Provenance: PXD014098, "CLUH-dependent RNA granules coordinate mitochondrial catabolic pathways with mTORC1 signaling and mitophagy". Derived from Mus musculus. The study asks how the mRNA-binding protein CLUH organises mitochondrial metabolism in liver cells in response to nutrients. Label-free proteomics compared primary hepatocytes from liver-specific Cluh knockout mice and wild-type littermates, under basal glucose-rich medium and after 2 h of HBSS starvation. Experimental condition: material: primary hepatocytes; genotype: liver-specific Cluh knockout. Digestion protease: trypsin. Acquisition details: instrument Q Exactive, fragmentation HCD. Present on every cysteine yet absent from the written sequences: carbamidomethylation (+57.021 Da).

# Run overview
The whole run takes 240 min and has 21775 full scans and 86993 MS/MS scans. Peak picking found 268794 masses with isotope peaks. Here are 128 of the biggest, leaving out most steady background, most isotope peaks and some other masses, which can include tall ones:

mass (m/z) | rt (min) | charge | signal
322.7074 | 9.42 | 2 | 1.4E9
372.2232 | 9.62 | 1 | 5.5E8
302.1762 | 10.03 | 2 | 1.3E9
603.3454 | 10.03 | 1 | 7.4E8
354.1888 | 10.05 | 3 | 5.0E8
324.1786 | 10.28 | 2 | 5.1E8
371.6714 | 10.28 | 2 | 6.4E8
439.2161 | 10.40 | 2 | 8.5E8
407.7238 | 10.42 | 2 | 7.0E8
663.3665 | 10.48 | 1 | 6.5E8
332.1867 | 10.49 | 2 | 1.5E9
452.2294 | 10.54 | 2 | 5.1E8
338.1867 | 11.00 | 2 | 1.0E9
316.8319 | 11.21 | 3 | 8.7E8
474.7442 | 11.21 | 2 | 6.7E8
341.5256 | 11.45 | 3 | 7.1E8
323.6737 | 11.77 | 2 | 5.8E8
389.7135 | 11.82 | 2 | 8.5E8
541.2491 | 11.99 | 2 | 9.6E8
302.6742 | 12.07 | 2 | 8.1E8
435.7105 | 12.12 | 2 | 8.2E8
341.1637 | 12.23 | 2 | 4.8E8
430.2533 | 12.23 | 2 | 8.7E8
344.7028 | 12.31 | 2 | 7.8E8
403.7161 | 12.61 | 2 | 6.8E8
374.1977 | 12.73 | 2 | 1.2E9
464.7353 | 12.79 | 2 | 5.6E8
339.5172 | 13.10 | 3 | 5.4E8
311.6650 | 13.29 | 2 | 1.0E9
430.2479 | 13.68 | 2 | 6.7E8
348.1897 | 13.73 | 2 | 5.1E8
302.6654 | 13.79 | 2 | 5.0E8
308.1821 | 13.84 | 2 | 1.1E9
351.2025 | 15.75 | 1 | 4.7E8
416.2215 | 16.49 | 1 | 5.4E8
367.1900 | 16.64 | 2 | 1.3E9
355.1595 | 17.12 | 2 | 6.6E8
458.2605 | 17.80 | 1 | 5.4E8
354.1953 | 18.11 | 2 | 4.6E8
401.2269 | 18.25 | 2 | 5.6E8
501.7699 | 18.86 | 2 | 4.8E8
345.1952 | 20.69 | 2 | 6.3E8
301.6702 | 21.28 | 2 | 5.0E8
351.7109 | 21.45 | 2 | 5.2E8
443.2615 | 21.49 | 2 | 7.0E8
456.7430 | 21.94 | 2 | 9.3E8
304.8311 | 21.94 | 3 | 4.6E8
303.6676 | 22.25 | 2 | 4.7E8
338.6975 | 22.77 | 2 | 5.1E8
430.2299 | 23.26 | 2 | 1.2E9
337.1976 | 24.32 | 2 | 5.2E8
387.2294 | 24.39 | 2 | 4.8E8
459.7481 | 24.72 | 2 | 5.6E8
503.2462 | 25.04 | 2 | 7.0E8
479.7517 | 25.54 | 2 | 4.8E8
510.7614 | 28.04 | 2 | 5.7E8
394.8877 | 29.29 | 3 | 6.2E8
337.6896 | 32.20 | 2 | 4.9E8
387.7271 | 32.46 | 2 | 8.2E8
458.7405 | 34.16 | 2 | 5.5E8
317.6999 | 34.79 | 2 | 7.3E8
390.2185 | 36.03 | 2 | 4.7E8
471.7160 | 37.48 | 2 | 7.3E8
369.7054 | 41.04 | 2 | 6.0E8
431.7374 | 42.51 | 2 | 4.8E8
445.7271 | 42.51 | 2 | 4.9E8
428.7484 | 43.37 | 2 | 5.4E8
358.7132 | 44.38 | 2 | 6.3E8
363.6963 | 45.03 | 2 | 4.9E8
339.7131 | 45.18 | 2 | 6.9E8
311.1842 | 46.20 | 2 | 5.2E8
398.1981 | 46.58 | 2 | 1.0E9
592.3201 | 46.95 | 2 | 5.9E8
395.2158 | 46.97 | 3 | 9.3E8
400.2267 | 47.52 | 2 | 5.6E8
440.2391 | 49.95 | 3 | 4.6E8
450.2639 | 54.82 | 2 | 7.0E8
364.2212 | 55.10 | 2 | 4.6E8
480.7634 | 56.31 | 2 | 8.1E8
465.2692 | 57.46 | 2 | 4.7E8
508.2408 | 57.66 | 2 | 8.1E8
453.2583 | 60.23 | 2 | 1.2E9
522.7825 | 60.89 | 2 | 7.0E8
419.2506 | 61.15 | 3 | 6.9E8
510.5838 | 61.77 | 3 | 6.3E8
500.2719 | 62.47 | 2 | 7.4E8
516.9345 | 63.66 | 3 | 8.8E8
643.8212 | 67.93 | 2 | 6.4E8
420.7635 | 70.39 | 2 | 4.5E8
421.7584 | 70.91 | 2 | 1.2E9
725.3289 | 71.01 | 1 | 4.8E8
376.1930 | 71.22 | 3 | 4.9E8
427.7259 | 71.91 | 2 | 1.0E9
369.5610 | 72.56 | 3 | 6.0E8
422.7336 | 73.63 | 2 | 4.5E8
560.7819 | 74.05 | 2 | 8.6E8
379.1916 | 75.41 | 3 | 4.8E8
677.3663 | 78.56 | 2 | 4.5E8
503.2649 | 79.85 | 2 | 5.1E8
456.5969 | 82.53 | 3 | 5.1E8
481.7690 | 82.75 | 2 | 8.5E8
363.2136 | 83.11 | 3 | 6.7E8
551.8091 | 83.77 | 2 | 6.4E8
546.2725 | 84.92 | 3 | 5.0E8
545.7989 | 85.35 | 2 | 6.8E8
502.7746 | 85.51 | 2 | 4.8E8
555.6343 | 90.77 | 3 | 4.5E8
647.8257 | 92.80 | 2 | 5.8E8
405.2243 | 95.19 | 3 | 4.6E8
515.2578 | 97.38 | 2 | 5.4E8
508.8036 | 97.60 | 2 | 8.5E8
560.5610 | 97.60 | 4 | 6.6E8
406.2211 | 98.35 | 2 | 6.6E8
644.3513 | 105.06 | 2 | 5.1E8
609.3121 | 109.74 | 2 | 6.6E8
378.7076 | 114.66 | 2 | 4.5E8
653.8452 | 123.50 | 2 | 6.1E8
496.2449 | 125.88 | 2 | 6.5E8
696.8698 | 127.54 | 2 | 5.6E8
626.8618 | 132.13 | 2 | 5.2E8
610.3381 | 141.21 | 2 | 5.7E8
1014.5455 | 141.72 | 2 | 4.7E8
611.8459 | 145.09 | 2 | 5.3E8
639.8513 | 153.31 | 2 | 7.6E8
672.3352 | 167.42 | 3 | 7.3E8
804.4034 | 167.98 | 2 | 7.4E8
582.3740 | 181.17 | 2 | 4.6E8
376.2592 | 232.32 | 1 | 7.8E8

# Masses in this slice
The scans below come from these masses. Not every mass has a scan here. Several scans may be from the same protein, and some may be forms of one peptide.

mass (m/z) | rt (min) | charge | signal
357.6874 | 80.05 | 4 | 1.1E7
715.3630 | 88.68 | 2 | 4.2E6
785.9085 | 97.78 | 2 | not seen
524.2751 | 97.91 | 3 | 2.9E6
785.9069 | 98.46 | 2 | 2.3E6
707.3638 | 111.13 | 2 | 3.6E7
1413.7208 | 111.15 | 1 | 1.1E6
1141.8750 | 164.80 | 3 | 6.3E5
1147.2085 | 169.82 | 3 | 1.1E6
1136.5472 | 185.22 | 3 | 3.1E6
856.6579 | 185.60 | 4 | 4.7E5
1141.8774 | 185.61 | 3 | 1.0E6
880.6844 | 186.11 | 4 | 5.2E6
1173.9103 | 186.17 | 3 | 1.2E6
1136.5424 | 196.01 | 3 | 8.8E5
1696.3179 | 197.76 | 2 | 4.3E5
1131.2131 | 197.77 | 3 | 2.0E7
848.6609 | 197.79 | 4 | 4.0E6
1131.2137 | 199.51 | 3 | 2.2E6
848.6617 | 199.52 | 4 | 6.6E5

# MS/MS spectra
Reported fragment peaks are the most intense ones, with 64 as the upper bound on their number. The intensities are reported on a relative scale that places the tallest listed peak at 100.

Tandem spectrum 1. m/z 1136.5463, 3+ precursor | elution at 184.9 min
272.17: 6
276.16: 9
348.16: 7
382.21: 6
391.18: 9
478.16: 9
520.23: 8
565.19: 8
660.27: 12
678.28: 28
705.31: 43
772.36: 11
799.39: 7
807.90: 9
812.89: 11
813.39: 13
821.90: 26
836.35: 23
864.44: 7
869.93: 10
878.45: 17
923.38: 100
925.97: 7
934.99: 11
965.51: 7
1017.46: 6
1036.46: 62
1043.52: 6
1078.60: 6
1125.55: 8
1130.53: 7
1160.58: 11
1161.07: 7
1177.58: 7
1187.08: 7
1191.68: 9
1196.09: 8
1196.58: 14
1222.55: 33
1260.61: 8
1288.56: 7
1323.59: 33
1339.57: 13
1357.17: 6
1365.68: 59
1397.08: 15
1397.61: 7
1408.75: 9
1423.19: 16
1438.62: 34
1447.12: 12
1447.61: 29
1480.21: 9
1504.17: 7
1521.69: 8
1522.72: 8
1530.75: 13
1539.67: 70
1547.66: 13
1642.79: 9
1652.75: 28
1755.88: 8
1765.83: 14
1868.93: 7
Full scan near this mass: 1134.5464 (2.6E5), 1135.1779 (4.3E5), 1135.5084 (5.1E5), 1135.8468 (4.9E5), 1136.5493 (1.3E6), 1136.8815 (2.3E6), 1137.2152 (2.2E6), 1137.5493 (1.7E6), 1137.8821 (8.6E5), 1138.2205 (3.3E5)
Marked peaks: 276.16 -> y2; 391.18 -> y3; 520.23 -> y4; 705.31 -> y6; 836.35 -> y7; 923.38 -> y8; 1036.46 -> y9; 1222.55 -> y10; 1323.59 -> y11; 1438.62 -> y12; 1539.67 -> y13; 1652.75 -> y14; 1765.83 -> y15; 1196.09 -> y22++; 1260.61 -> y23++; 1365.68 -> y25++; 1423.19 -> y26++; 1480.21 -> y27++; 1530.75 -> y28++; 348.16 -> b3; 678.28 -> b6; 1017.46 -> b9; 772.36 -> b15++; 1642.79 -> b16; 821.90 -> b16++; 1755.88 -> b17; 878.45 -> b17++; 934.99 -> b18++; 1187.08 -> y22-H2O++; 1357.17 -> y25-NH3++; 660.27 -> b6-H2O; 812.89 -> b16-H2O++; 813.39 -> b16-NH3++; 869.93 -> b17-NH3++; 925.97 -> b18-H2O++; 1177.58 -> b22-H2O++; 1130.53 -> parent-H2O+++; 478.16 -> int M(ox)TND; 1196.58 -> y22++ isotope
Best candidate: LSM(ox)TNDPLEAARGGNVLITDTWISMGQEDEK
Estimated probability: 99%
From: Ornithine transcarbamylase, mitochondrial (Otc, P11725)

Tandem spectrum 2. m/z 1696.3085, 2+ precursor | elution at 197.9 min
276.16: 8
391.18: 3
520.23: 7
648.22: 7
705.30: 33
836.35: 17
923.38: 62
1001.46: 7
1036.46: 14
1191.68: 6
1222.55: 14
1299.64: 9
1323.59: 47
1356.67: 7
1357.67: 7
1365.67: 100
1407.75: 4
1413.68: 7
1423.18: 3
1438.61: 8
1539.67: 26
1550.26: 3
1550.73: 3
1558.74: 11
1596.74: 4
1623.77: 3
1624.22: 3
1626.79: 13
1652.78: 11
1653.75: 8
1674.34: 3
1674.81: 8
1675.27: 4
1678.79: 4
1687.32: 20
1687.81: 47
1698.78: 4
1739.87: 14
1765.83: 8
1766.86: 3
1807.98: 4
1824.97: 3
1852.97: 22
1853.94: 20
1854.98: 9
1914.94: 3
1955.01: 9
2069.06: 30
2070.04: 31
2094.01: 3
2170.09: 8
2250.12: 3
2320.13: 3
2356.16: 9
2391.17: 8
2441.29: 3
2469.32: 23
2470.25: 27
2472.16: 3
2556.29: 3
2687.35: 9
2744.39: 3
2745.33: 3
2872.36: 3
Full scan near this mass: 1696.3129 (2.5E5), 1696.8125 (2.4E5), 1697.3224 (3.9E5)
Against scan 1, the neutral mass is about 16.01 Da lighter. Shared peaks include scan 1's y10, y11, y12, y13, y14, y15, y25++ and y26++. Moved by the same mass: scan 1's b9 to 1001.46, b16 to 1626.79, b17 to 1739.87.
Marked peaks: 276.16 -> y2; 391.18 -> y3; 520.23 -> y4; 705.30 -> y6; 836.35 -> y7; 923.38 -> y8; 1036.46 -> y9; 1222.55 -> y10; 1323.59 -> y11; 1438.61 -> y12; 1539.67 -> y13; 1652.78 -> y14; 1765.83 -> y15; 2320.13 -> y21; 2391.17 -> y22; 1365.67 -> y25++; 1423.18 -> y26++; 1001.46 -> b9; 1299.64 -> b12; 1356.67 -> b13; 1413.68 -> b14; 1626.79 -> b16; 1739.87 -> b17; 1852.97 -> b18; 2069.06 -> b20; 2170.09 -> b21; 2356.16 -> b22; 2556.29 -> b24; 2687.35 -> b25; 2744.39 -> b26; 2872.36 -> b27; 1558.74 -> b29++; 1824.97 -> a18; 1687.32 -> parent-H2O++; 1687.81 -> parent-NH3++; 1357.67 -> b13 isotope
Best candidate: LSMTNDPLEAARGGNVLITDTWISMGQEDEK
Estimated probability: 99%
From: Ornithine transcarbamylase, mitochondrial (Otc, P11725)

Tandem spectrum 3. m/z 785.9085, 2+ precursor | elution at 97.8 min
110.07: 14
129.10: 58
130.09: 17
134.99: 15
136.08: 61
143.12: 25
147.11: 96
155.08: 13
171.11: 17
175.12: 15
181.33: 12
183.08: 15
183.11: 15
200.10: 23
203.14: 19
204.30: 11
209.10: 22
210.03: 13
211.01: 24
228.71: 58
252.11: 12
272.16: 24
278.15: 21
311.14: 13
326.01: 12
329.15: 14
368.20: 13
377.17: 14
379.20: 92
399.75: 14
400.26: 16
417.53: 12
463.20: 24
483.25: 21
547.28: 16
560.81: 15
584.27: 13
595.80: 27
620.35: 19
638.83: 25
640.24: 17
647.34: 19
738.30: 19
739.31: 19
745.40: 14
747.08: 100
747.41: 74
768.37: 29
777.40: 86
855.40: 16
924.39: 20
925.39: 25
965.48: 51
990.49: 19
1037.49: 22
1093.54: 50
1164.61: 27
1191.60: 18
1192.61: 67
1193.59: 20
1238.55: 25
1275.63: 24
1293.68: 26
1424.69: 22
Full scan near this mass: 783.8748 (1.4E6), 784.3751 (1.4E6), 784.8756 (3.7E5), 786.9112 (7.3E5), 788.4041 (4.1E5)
Marked peaks: 147.11 -> y1; 278.15 -> y2; 379.20 -> y3; 745.40 -> b6; 965.48 -> b8; 483.25 -> b8++; 1093.54 -> b9; 547.28 -> b9++; 1192.61 -> b10; 1293.68 -> b11; 647.34 -> b11++; 1424.69 -> b12; 129.10 -> y1-H2O; 130.09 -> y1-NH3; 1275.63 -> b11-H2O; 638.83 -> b11-NH3++; 1164.61 -> a10; 777.40 -> parent-NH3++; 136.08 -> Imm-Y
Best candidate: RLQAFQ(deam)GYQVTMK
Estimated probability: 55%
Other candidates: RLQ(deam)AFQGYQVTMK (40%)
These differ only in where the modification sits.
From: Ornithine transcarbamylase, mitochondrial (Otc, P11725)

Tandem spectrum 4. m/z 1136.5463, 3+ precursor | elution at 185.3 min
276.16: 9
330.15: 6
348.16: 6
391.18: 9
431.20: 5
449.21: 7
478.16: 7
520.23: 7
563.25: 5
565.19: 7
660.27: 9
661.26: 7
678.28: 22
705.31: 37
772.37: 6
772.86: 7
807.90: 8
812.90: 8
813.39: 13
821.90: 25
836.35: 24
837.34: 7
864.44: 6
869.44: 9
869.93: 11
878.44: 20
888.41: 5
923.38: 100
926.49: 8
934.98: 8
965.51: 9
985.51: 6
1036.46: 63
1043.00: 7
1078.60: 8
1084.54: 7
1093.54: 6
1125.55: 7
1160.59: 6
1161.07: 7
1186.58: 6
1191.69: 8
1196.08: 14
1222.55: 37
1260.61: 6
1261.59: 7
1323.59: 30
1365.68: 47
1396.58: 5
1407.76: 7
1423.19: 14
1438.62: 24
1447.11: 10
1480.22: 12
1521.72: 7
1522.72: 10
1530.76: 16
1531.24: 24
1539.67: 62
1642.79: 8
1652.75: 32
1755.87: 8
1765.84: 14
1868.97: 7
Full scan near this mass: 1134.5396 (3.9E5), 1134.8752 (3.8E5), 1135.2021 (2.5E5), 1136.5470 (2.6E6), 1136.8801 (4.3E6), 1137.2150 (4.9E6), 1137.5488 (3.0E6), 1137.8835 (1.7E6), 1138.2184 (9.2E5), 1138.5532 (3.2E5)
Same precursor as scan 1 and at about the same time. Shared peaks include scan 1's y14, y15, y22++, y23++, y25++, y26++, y27++ and y28++.
Marked peaks: 276.16 -> y2; 391.18 -> y3; 520.23 -> y4; 705.31 -> y6; 836.35 -> y7; 923.38 -> y8; 1036.46 -> y9; 1222.55 -> y10; 1323.59 -> y11; 1438.62 -> y12; 1539.67 -> y13; 1652.75 -> y14; 1765.84 -> y15; 1196.08 -> y22++; 1260.61 -> y23++; 1365.68 -> y25++; 1423.19 -> y26++; 1480.22 -> y27++; 1530.76 -> y28++; 348.16 -> b3; 449.21 -> b4; 563.25 -> b5; 678.28 -> b6; 888.41 -> b8; 772.37 -> b15++; 1642.79 -> b16; 821.90 -> b16++; 1755.87 -> b17; 878.44 -> b17++; 1868.97 -> b18; 934.98 -> b18++; 985.51 -> b19++; 1093.54 -> b21++; 1186.58 -> b22++; 1521.72 -> y28-H2O++; 330.15 -> b3-H2O; 431.20 -> b4-H2O; 660.27 -> b6-H2O; 661.26 -> b6-NH3; 812.90 -> b16-H2O++; 813.39 -> b16-NH3++; 869.44 -> b17-H2O++; 869.93 -> b17-NH3++; 1084.54 -> b21-H2O++; 478.16 -> int M(ox)TND
Best candidate: LSM(ox)TNDPLEAARGGNVLITDTWISMGQEDEK
Estimated probability: 99%
From: Ornithine transcarbamylase, mitochondrial (Otc, P11725)

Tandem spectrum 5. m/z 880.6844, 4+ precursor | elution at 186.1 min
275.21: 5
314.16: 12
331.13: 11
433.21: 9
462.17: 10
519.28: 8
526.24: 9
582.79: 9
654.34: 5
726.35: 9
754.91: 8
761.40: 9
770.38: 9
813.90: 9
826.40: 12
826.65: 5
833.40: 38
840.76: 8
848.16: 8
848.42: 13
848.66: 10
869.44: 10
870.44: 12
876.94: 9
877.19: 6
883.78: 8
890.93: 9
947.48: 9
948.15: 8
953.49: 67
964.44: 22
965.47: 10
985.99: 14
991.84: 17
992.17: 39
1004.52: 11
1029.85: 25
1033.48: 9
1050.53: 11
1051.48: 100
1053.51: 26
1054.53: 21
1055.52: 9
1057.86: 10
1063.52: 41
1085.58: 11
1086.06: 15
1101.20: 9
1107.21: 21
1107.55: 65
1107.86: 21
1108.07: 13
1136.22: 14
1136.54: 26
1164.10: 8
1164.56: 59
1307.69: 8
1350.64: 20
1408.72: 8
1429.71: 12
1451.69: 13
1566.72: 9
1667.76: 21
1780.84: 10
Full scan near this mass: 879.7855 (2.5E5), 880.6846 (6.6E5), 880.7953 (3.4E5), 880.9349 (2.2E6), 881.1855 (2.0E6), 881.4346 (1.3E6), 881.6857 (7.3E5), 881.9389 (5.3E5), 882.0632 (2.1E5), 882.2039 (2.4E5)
Against scan 2, this peptide measures about 128.11 Da heavier. Shifted by that mass: scan 2's y3 to 519.28 (y4 here), y6 to 833.40 (y7 here), y7 to 964.44 (y8 here), y8 to 1051.48 (y9 here), y9 to 1164.56 (y10 here).
Marked peaks: 275.21 -> y2; 519.28 -> y4; 833.40 -> y7; 964.44 -> y8; 1051.48 -> y9; 526.24 -> y9++; 1164.56 -> y10; 582.79 -> y10++; 1350.64 -> y11; 1451.69 -> y12; 726.35 -> y12++; 1566.72 -> y13; 1667.76 -> y14; 1780.84 -> y15; 890.93 -> y15++; 947.48 -> y16++; 1429.71 -> y26++; 953.49 -> y26+++; 991.84 -> y27+++; 1029.85 -> y28+++; 1063.52 -> y29+++; 1107.21 -> y30+++; 1136.22 -> y31+++; 433.21 -> b4; 813.90 -> b16++; 870.44 -> b17++; 314.16 -> b3-H2O; 331.13 -> int TND; 462.17 -> int MTND; 992.17 -> y27+++ isotope; 1107.55 -> y30+++ isotope
Best candidate: LSMTNDPLEAARGGNVLITDTWISMGQEDEKK
Estimated probability: 99%
From: Ornithine transcarbamylase, mitochondrial (Otc, P11725)

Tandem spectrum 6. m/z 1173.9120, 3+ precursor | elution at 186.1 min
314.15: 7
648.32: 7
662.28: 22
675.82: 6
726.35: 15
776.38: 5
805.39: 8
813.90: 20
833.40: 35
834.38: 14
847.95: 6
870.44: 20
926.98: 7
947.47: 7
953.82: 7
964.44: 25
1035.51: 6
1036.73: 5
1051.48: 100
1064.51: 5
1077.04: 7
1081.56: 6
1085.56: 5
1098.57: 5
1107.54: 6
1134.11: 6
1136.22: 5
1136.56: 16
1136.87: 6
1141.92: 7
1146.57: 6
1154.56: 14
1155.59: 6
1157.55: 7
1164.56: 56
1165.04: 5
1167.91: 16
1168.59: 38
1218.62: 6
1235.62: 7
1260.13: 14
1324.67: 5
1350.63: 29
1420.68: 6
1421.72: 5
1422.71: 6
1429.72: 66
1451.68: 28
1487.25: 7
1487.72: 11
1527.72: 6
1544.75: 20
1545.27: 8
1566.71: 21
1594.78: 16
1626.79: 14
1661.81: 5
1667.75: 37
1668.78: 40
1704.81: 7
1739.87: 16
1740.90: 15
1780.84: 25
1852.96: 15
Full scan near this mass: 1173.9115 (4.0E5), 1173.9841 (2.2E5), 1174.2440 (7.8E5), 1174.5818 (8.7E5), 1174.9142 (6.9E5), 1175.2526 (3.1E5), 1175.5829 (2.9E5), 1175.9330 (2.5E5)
The same neutral mass as scan 5, in a different charge state and at about the same time. Recurring here: that scan's y12, y12++, y13, y14, y15, y16++, y26++ and y31+++.
Marked peaks: 648.32 -> y5; 776.38 -> y6; 833.40 -> y7; 964.44 -> y8; 1051.48 -> y9; 1164.56 -> y10; 1350.63 -> y11; 675.82 -> y11++; 1451.68 -> y12; 726.35 -> y12++; 1566.71 -> y13; 1667.75 -> y14; 834.38 -> y14++; 1780.84 -> y15; 947.47 -> y16++; 1260.13 -> y23++; 1324.67 -> y24++; 1429.72 -> y26++; 1487.25 -> y27++; 1594.78 -> y29++; 1136.22 -> y31+++; 662.28 -> b6; 1527.72 -> b15; 1626.79 -> b16; 813.90 -> b16++; 1739.87 -> b17; 870.44 -> b17++; 1852.96 -> b18; 926.98 -> b18++; 1085.56 -> b21++; 1146.57 -> y10-H2O; 314.15 -> b3-H2O; 805.39 -> b16-NH3++; 1077.04 -> b21-NH3++; 1167.91 -> parent-H2O+++; 1136.56 -> y31+++ isotope
Best candidate: LSMTNDPLEAARGGNVLITDTWISMGQEDEKK
Estimated probability: 99%
From: Ornithine transcarbamylase, mitochondrial (Otc, P11725)

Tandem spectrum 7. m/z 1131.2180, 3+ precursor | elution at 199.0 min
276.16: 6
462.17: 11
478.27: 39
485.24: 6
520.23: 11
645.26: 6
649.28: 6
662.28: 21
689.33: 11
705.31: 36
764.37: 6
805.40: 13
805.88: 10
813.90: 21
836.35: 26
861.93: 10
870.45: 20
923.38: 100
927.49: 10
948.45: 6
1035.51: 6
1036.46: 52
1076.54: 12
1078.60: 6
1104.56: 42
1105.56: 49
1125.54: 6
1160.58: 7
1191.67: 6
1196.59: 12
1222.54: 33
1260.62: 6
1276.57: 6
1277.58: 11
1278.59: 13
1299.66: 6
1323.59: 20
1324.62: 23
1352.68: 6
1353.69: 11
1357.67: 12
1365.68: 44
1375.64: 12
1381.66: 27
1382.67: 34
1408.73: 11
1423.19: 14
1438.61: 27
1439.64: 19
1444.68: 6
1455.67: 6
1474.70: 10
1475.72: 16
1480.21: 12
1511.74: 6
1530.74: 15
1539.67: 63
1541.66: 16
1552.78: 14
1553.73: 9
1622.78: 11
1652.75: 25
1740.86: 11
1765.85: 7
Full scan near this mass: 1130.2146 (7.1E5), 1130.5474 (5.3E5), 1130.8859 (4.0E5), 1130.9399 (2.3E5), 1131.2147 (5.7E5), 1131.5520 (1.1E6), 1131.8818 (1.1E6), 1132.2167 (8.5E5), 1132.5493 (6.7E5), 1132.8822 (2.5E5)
The same neutral mass as scan 2, at another charge. Recurring here: scan 2's y10, y11, y12, y13, y14, y15, y25++ and y26++.
Marked peaks: 276.16 -> y2; 520.23 -> y4; 705.31 -> y6; 836.35 -> y7; 923.38 -> y8; 1036.46 -> y9; 1222.54 -> y10; 1323.59 -> y11; 1438.61 -> y12; 1539.67 -> y13; 1652.75 -> y14; 1765.85 -> y15; 1160.58 -> y21++; 1260.62 -> y23++; 1365.68 -> y25++; 1423.19 -> y26++; 1480.21 -> y27++; 1530.74 -> y28++; 662.28 -> b6; 1299.66 -> b12; 764.37 -> b15++; 813.90 -> b16++; 870.45 -> b17++; 645.26 -> b6-NH3; 805.40 -> b16-NH3++; 861.93 -> b17-NH3++; 1076.54 -> b21-H2O++; 1125.54 -> parent-NH3+++; 462.17 -> int MTND
Best candidate: LSMTNDPLEAARGGNVLITDTWISMGQEDEK
Estimated probability: 90%
From: Ornithine transcarbamylase, mitochondrial (Otc, P11725)

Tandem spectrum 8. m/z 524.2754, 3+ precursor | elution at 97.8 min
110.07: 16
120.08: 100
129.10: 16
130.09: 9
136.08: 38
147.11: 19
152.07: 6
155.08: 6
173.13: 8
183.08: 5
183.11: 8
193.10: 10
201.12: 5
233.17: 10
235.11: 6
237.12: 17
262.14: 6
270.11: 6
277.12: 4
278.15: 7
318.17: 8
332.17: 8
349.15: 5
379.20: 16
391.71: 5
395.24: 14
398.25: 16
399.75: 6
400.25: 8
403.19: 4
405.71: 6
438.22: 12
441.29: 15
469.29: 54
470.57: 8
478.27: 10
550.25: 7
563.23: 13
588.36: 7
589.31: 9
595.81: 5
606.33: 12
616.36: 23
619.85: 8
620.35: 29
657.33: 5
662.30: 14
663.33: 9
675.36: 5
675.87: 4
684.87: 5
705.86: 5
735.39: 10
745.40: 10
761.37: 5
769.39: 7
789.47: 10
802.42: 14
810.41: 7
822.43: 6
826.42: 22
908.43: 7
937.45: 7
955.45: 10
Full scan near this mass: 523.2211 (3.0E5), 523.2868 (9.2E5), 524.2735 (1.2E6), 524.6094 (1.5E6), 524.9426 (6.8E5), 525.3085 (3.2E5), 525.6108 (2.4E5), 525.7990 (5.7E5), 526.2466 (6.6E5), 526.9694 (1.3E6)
Marked peaks: 147.11 -> y1; 278.15 -> y2; 379.20 -> y3; 478.27 -> y4; 606.33 -> y5; 769.39 -> y6; 826.42 -> y7; 955.45 -> y8; 398.25 -> b3; 469.29 -> b4; 616.36 -> b5; 745.40 -> b6; 802.42 -> b7; 129.10 -> y1-H2O; 130.09 -> y1-NH3; 589.31 -> y5-NH3; 937.45 -> y8-H2O; 441.29 -> a4; 588.36 -> a5; 173.13 -> int VT-CO; 183.11 -> int VT-H2O; 201.12 -> int VT; 277.12 -> int FQ(deam); 349.15 -> int GYQ; 120.08 -> Imm-F; 136.08 -> Imm-Y
Best candidate: RLQAFQ(deam)GYQVTMK
Estimated probability: 99%
From: Ornithine transcarbamylase, mitochondrial (Otc, P11725)

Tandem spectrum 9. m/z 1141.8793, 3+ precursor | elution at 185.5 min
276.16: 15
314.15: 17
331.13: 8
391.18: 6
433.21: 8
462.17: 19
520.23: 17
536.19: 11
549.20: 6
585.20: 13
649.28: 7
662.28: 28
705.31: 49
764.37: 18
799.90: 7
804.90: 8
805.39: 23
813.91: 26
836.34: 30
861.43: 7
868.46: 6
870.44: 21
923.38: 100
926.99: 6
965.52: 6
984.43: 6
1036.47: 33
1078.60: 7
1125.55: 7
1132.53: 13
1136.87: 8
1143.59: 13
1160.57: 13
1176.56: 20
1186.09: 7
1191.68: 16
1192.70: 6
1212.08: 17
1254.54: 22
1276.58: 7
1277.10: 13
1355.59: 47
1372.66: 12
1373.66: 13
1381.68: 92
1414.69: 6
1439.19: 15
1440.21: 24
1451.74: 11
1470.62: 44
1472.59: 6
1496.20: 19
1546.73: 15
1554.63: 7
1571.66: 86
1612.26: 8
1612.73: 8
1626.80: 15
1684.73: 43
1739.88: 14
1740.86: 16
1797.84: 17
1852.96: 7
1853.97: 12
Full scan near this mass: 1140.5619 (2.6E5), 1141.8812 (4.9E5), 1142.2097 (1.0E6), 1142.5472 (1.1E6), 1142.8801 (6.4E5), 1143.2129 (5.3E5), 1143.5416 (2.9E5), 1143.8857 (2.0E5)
Against scan 7, the neutral mass is about 31.98 Da heavier. Shared peaks include that scan's b16++, b17++, y2, y4, y6, y7, y8 and y9. Shifted by that mass: scan 7's y10 to 1254.54, y11 to 1355.59, y12 to 1470.62, y13 to 1571.66, y14 to 1684.73.
Marked peaks: 276.16 -> y2; 391.18 -> y3; 520.23 -> y4; 705.31 -> y6; 836.34 -> y7; 923.38 -> y8; 1036.47 -> y9; 1254.54 -> y10; 1355.59 -> y11; 1470.62 -> y12; 1571.66 -> y13; 1684.73 -> y14; 1797.84 -> y15; 1176.56 -> y21++; 1212.08 -> y22++; 1276.58 -> y23++; 1381.68 -> y25++; 1439.19 -> y26++; 1496.20 -> y27++; 1546.73 -> y28++; 1612.26 -> y29++; 433.21 -> b4; 662.28 -> b6; 764.37 -> b15++; 1626.80 -> b16; 813.91 -> b16++; 1739.88 -> b17; 870.44 -> b17++; 1852.96 -> b18; 926.99 -> b18++; 1554.63 -> y13-NH3; 1132.53 -> y20-NH3++; 1372.66 -> y25-H2O++; 314.15 -> b3-H2O; 984.43 -> b9-NH3; 804.90 -> b16-H2O++; 805.39 -> b16-NH3++; 861.43 -> b17-H2O++; 1186.09 -> b22-NH3++; 331.13 -> int TND; 462.17 -> int MTND; 1853.97 -> b18 isotope
Best candidate: LSMTNDPLEAARGGNVLITDTW(diox)ISMGQEDEK
Estimated probability: 90%
From: Ornithine transcarbamylase, mitochondrial (Otc, P11725)

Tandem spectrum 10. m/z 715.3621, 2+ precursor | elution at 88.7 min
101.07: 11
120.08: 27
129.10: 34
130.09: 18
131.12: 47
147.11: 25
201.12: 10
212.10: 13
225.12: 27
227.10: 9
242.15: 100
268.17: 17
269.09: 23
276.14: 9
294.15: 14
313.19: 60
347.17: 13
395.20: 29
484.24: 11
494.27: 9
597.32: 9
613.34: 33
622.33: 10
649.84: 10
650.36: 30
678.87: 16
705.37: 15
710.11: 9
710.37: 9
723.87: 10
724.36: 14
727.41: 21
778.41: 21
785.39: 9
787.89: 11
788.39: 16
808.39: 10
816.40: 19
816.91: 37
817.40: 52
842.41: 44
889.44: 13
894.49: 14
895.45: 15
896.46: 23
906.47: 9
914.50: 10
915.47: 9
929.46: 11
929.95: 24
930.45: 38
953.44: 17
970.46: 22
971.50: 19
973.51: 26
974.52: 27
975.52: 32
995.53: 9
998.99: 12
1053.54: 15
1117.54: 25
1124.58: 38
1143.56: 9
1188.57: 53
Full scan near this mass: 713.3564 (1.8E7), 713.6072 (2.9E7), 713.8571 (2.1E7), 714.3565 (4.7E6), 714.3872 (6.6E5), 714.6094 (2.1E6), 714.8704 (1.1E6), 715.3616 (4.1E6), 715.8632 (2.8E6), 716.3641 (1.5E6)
Marked peaks: 147.11 -> y1; 294.15 -> y2; 395.20 -> y3; 494.27 -> y4; 622.33 -> y5; 785.39 -> y6; 842.41 -> y7; 970.46 -> y8; 1117.54 -> y9; 1188.57 -> y10; 242.15 -> b2; 313.19 -> b3; 808.39 -> b7; 129.10 -> y1-H2O; 130.09 -> y1-NH3; 276.14 -> y2-H2O; 778.41 -> y7-CH4SO; 906.47 -> y8-CH4SO; 953.44 -> y8-NH3; 1053.54 -> y9-CH4SO; 1124.58 -> y10-CH4SO; 225.12 -> b2-NH3; 347.17 -> int QAF; 101.07 -> Imm-Q; 120.08 -> Imm-F
Best candidate: LQAFQGYQVTM(ox)K
Estimated probability: 99%
From: Ornithine transcarbamylase, mitochondrial (Otc, P11725)

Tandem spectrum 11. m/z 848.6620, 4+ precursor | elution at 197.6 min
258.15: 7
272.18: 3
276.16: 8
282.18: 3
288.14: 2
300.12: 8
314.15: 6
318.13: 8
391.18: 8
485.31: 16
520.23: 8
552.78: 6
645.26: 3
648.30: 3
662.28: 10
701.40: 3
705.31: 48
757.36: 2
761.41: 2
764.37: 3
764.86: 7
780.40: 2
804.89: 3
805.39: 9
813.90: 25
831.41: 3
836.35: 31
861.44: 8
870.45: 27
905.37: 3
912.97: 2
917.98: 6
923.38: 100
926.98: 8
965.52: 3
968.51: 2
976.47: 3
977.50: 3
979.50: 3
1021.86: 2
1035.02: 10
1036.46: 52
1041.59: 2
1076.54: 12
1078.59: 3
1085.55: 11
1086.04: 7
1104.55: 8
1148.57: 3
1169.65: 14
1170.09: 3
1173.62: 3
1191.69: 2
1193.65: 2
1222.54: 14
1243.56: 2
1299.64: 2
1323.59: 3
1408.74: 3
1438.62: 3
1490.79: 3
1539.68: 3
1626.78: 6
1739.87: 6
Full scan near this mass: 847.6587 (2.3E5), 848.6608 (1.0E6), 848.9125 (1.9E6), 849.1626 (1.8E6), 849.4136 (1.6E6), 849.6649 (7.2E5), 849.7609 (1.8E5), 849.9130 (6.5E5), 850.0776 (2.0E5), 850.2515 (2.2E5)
The same neutral mass as scan 7, at another charge. Shared peaks include scan 7's y6, y7, y8, y9, y10, y11, y12 and y13.
Marked peaks: 276.16 -> y2; 391.18 -> y3; 520.23 -> y4; 705.31 -> y6; 836.35 -> y7; 923.38 -> y8; 1036.46 -> y9; 1222.54 -> y10; 1323.59 -> y11; 1438.62 -> y12; 1539.68 -> y13; 662.28 -> b6; 1299.64 -> b12; 764.37 -> b15++; 1626.78 -> b16; 813.90 -> b16++; 1739.87 -> b17; 870.45 -> b17++; 926.98 -> b18++; 977.50 -> b19++; 1035.02 -> b20++; 1085.55 -> b21++; 258.15 -> y2-H2O; 905.37 -> y8-H2O; 314.15 -> b3-H2O; 645.26 -> b6-NH3; 804.89 -> b16-H2O++; 805.39 -> b16-NH3++; 861.44 -> b17-H2O++; 917.98 -> b18-H2O++; 968.51 -> b19-H2O++; 1076.54 -> b21-H2O++; 288.14 -> int TW; 300.12 -> int TDT-H2O; 318.13 -> int TDT
Best candidate: LSMTNDPLEAARGGNVLITDTWISMGQEDEK
Estimated probability: 99%
From: Ornithine transcarbamylase, mitochondrial (Otc, P11725)

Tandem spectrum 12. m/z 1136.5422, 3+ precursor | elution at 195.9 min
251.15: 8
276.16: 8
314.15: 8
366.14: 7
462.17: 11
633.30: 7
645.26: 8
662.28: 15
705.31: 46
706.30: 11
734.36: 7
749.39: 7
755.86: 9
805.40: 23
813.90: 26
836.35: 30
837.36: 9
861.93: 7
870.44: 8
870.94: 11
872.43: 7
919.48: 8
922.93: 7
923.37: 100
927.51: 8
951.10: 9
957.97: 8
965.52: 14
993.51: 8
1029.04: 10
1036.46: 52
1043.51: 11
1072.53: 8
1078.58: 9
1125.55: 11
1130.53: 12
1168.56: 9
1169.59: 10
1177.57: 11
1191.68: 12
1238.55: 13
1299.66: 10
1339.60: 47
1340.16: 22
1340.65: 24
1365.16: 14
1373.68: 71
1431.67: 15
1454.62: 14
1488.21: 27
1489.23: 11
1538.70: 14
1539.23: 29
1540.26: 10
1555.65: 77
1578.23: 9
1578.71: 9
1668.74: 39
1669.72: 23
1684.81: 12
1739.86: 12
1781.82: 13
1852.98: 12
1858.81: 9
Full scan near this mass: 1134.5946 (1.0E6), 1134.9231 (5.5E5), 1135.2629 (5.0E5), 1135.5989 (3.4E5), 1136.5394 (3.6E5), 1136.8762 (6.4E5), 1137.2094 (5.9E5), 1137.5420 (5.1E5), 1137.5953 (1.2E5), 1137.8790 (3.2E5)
The same precursor as scan 1, but 11 min later. A modification may sit on another residue here, which would move the fragments between the two sites. The peaks in common include scan 1's y2, y6, y7, y8 and y9.
Marked peaks: 276.16 -> y2; 705.31 -> y6; 836.35 -> y7; 923.37 -> y8; 1036.46 -> y9; 1238.55 -> y10; 1339.60 -> y11; 1454.62 -> y12; 1555.65 -> y13; 1668.74 -> y14; 1781.82 -> y15; 1168.56 -> y21++; 1373.68 -> y25++; 1488.21 -> y27++; 1538.70 -> y28++; 662.28 -> b6; 872.43 -> b8; 1299.66 -> b12; 813.90 -> b16++; 1739.86 -> b17; 870.44 -> b17++; 1852.98 -> b18; 1365.16 -> y25-NH3++; 314.15 -> b3-H2O; 645.26 -> b6-NH3; 1125.55 -> b11-H2O; 755.86 -> b15-NH3++; 805.40 -> b16-NH3++; 861.93 -> b17-NH3++; 1177.57 -> b22-H2O++; 1130.53 -> parent-H2O+++; 462.17 -> int MTND; 870.94 -> b17++ isotope
Best candidate: LSMTNDPLEAARGGNVLITDTW(ox)ISMGQEDEK
Estimated probability: 99%
From: Ornithine transcarbamylase, mitochondrial (Otc, P11725)

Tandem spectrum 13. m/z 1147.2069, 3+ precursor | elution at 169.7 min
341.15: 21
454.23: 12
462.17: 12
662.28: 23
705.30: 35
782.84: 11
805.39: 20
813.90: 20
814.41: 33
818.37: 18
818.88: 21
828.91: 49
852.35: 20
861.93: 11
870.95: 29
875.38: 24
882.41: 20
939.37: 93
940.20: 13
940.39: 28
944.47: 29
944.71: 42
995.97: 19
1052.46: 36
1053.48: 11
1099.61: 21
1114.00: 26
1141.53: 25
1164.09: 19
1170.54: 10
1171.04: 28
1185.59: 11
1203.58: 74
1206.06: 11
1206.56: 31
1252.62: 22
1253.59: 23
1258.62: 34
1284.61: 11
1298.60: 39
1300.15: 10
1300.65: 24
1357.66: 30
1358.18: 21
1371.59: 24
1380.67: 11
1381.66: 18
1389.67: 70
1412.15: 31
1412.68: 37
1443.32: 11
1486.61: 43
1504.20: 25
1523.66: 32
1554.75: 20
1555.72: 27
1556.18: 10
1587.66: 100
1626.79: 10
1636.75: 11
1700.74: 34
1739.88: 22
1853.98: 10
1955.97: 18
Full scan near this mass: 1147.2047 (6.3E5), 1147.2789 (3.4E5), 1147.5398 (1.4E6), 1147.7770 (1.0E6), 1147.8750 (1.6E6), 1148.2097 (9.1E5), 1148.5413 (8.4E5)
Marked peaks: 705.30 -> y6; 852.35 -> y7; 939.37 -> y8; 1052.46 -> y9; 1371.59 -> y11; 1486.61 -> y12; 1587.66 -> y13; 1700.74 -> y14; 1284.61 -> y23++; 1389.67 -> y25++; 1504.20 -> y27++; 1554.75 -> y28++; 662.28 -> b6; 1626.79 -> b16; 813.90 -> b16++; 1739.88 -> b17; 875.38 -> y8-CH4SO; 1523.66 -> y13-CH4SO; 1380.67 -> y25-H2O++; 805.39 -> b16-NH3++; 861.93 -> b17-NH3++; 1185.59 -> b22-H2O++; 1141.53 -> parent-NH3+++; 462.17 -> int MTND; 814.41 -> b16++ isotope
Best candidate: LSMTNDPLEAARGGNVLITDTW(diox)ISM(ox)GQEDEK
Estimated probability: 40%
Other candidates: other (60%)
From: Ornithine transcarbamylase, mitochondrial (Otc, P11725), if the peptide is right

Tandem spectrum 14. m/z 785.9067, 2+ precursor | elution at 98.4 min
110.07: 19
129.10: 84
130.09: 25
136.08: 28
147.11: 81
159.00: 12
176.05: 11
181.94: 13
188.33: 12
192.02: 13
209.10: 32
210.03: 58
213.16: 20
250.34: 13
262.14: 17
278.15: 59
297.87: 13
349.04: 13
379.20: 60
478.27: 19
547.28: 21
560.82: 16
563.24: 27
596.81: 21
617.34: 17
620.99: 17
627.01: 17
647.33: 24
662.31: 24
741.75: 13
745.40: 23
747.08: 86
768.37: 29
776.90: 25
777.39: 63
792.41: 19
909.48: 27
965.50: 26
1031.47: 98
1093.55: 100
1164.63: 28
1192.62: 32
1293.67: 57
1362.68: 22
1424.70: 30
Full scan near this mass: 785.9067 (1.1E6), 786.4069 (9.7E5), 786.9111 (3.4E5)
Same neutral mass as scan 8, at another charge. A modification may sit on another residue here, which would move the fragments between the two sites. Recurring here: scan 8's b6, y1, y2, y3 and y4.
Marked peaks: 147.11 -> y1; 278.15 -> y2; 379.20 -> y3; 478.27 -> y4; 617.34 -> b5; 745.40 -> b6; 965.50 -> b8; 1093.55 -> b9; 547.28 -> b9++; 1192.62 -> b10; 596.81 -> b10++; 1293.67 -> b11; 647.33 -> b11++; 1424.70 -> b12; 129.10 -> y1-H2O; 130.09 -> y1-NH3; 1164.63 -> a10; 776.90 -> parent-H2O++; 777.39 -> parent-NH3++; 136.08 -> Imm-Y
Best candidate: RLQ(deam)AFQGYQVTMK
Estimated probability: 90%
Other candidates: RLQAFQ(deam)GYQVTMK (5%)
These differ only in where the modification sits.
From: Ornithine transcarbamylase, mitochondrial (Otc, P11725)

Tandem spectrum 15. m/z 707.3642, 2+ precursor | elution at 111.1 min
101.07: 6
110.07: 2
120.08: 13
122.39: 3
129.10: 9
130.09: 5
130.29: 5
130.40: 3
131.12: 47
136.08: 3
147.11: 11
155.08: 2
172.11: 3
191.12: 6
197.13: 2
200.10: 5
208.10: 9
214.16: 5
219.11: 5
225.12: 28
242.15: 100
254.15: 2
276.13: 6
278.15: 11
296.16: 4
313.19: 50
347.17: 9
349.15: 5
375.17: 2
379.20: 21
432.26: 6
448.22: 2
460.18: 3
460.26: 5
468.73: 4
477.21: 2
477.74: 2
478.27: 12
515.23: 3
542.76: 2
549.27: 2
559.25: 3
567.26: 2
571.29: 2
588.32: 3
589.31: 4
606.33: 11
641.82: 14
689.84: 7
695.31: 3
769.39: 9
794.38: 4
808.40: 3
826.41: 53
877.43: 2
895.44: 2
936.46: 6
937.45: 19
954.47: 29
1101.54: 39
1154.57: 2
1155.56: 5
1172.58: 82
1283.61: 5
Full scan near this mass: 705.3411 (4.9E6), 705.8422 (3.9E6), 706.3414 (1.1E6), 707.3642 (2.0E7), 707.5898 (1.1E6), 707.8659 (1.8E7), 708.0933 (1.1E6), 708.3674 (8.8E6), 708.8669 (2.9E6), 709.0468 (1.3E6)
Relative to scan 10, the neutral mass is about 16.00 Da lighter. The peaks in common include scan 10's b2, b3, b7 and y1. Shifted by that mass: scan 10's y2 to 278.15, y3 to 379.20, y4 to 478.27, y5 to 606.33, y6 to 769.39.
Marked peaks: 147.11 -> y1; 278.15 -> y2; 379.20 -> y3; 478.27 -> y4; 606.33 -> y5; 769.39 -> y6; 826.41 -> y7; 954.47 -> y8; 477.74 -> y8++; 1101.54 -> y9; 1172.58 -> y10; 242.15 -> b2; 313.19 -> b3; 460.26 -> b4; 588.32 -> b5; 808.40 -> b7; 936.46 -> b8; 129.10 -> y1-H2O; 130.09 -> y1-NH3; 589.31 -> y5-NH3; 937.45 -> y8-NH3; 468.73 -> y8-H2O++; 542.76 -> y9-NH3++; 1154.57 -> y10-H2O; 1155.56 -> y10-NH3; 1283.61 -> y11-NH3; 641.82 -> y11-H2O++; 225.12 -> b2-NH3; 296.16 -> b3-NH3; 571.29 -> b5-NH3; 214.16 -> a2; 432.26 -> a4; 172.11 -> int QA-CO; 191.12 -> int AF-CO; 200.10 -> int QA; 219.11 -> int AF; 276.13 -> int FQ; 347.17 -> int QAF; 349.15 -> int QGY; 448.22 -> int GYQV; 477.21 -> int QGYQ; 101.07 -> Imm-Q; 120.08 -> Imm-F; 136.08 -> Imm-Y
Best candidate: LQAFQGYQVTMK
Estimated probability: 99%
From: Ornithine transcarbamylase, mitochondrial (Otc, P11725)

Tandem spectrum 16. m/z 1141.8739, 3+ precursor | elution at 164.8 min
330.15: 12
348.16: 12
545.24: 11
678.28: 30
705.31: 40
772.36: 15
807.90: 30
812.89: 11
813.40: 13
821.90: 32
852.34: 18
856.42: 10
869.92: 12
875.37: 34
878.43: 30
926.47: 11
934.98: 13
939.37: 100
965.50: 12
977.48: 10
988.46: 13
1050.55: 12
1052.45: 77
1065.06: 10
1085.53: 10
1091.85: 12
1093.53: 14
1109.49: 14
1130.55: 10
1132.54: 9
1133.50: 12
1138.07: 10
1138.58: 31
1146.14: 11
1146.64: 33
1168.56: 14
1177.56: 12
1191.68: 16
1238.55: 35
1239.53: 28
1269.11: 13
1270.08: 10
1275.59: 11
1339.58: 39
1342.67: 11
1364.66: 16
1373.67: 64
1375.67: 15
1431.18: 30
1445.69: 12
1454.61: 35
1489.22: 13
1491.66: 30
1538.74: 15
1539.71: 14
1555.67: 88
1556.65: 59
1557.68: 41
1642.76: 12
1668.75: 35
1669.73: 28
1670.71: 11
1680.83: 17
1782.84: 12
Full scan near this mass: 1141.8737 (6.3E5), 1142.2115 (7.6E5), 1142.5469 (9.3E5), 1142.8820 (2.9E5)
Against scan 1, this peptide measures about 15.98 Da heavier. Recurring here: that scan's b3, b6, b15++, b16, b16++, b17++, b18++ and y6. Shifted by that mass: scan 1's y7 to 852.34, y8 to 939.37, y9 to 1052.45, y10 to 1238.55, y11 to 1339.58.
Marked peaks: 705.31 -> y6; 852.34 -> y7; 939.37 -> y8; 1052.45 -> y9; 1238.55 -> y10; 1339.58 -> y11; 1454.61 -> y12; 1555.67 -> y13; 1668.75 -> y14; 1168.56 -> y21++; 1373.67 -> y25++; 1431.18 -> y26++; 1538.74 -> y28++; 348.16 -> b3; 678.28 -> b6; 772.36 -> b15++; 1642.76 -> b16; 821.90 -> b16++; 878.43 -> b17++; 934.98 -> b18++; 1093.53 -> b21++; 875.37 -> y8-CH4SO; 988.46 -> y9-CH4SO; 1275.59 -> y11-CH4SO; 1491.66 -> y13-CH4SO; 1364.66 -> y25-H2O++; 330.15 -> b3-H2O; 545.24 -> b5-H2O; 812.89 -> b16-H2O++; 813.40 -> b16-NH3++; 869.92 -> b17-NH3++; 926.47 -> b18-NH3++; 1177.56 -> b22-H2O++
Best candidate: LSM(ox)TNDPLEAARGGNVLITDTWISM(ox)GQEDEK
Estimated probability: 99%
From: Ornithine transcarbamylase, mitochondrial (Otc, P11725)

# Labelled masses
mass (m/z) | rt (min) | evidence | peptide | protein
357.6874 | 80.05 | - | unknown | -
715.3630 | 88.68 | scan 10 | LQAFQGYQVTM(ox)K | Otc
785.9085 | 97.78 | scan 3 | RLQAFQ(deam)GYQVTMK (site uncertain) | Otc
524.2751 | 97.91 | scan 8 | RLQAFQ(deam)GYQVTMK | Otc
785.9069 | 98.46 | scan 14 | RLQ(deam)AFQGYQVTMK (site uncertain) | Otc
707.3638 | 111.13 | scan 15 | LQAFQGYQVTMK | Otc
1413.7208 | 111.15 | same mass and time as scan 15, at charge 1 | LQAFQGYQVTMK | Otc
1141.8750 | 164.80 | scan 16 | LSM(ox)TNDPLEAARGGNVLITDTWISM(ox)GQEDEK | Otc
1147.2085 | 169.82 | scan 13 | LSMTNDPLEAARGGNVLITDTW(diox)ISM(ox)GQEDEK (only a guess) | Otc, if the peptide is right
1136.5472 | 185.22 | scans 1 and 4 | LSM(ox)TNDPLEAARGGNVLITDTWISMGQEDEK | Otc
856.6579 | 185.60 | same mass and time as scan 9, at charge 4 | LSMTNDPLEAARGGNVLITDTW(diox)ISMGQEDEK | Otc
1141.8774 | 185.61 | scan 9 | LSMTNDPLEAARGGNVLITDTW(diox)ISMGQEDEK | Otc
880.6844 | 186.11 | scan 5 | LSMTNDPLEAARGGNVLITDTWISMGQEDEKK | Otc
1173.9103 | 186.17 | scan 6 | LSMTNDPLEAARGGNVLITDTWISMGQEDEKK | Otc
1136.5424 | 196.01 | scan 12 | LSMTNDPLEAARGGNVLITDTW(ox)ISMGQEDEK | Otc
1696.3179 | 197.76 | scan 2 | LSMTNDPLEAARGGNVLITDTWISMGQEDEK | Otc
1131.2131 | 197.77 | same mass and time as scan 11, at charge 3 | LSMTNDPLEAARGGNVLITDTWISMGQEDEK | Otc
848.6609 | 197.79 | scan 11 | LSMTNDPLEAARGGNVLITDTWISMGQEDEK | Otc
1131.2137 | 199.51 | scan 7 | LSMTNDPLEAARGGNVLITDTWISMGQEDEK | Otc
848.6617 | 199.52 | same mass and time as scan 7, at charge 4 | LSMTNDPLEAARGGNVLITDTWISMGQEDEK | Otc

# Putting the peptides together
- Scans 1, 2, 3, 4, 5, 6, 7, 8, 9, 10, 11, 12, 14, 15 and 16: 4 peptides of Ornithine transcarbamylase, mitochondrial (Otc, P11725). These scans cover residues 244-275 and 277-289 of its 354 residues. Scan 13 may belong here too.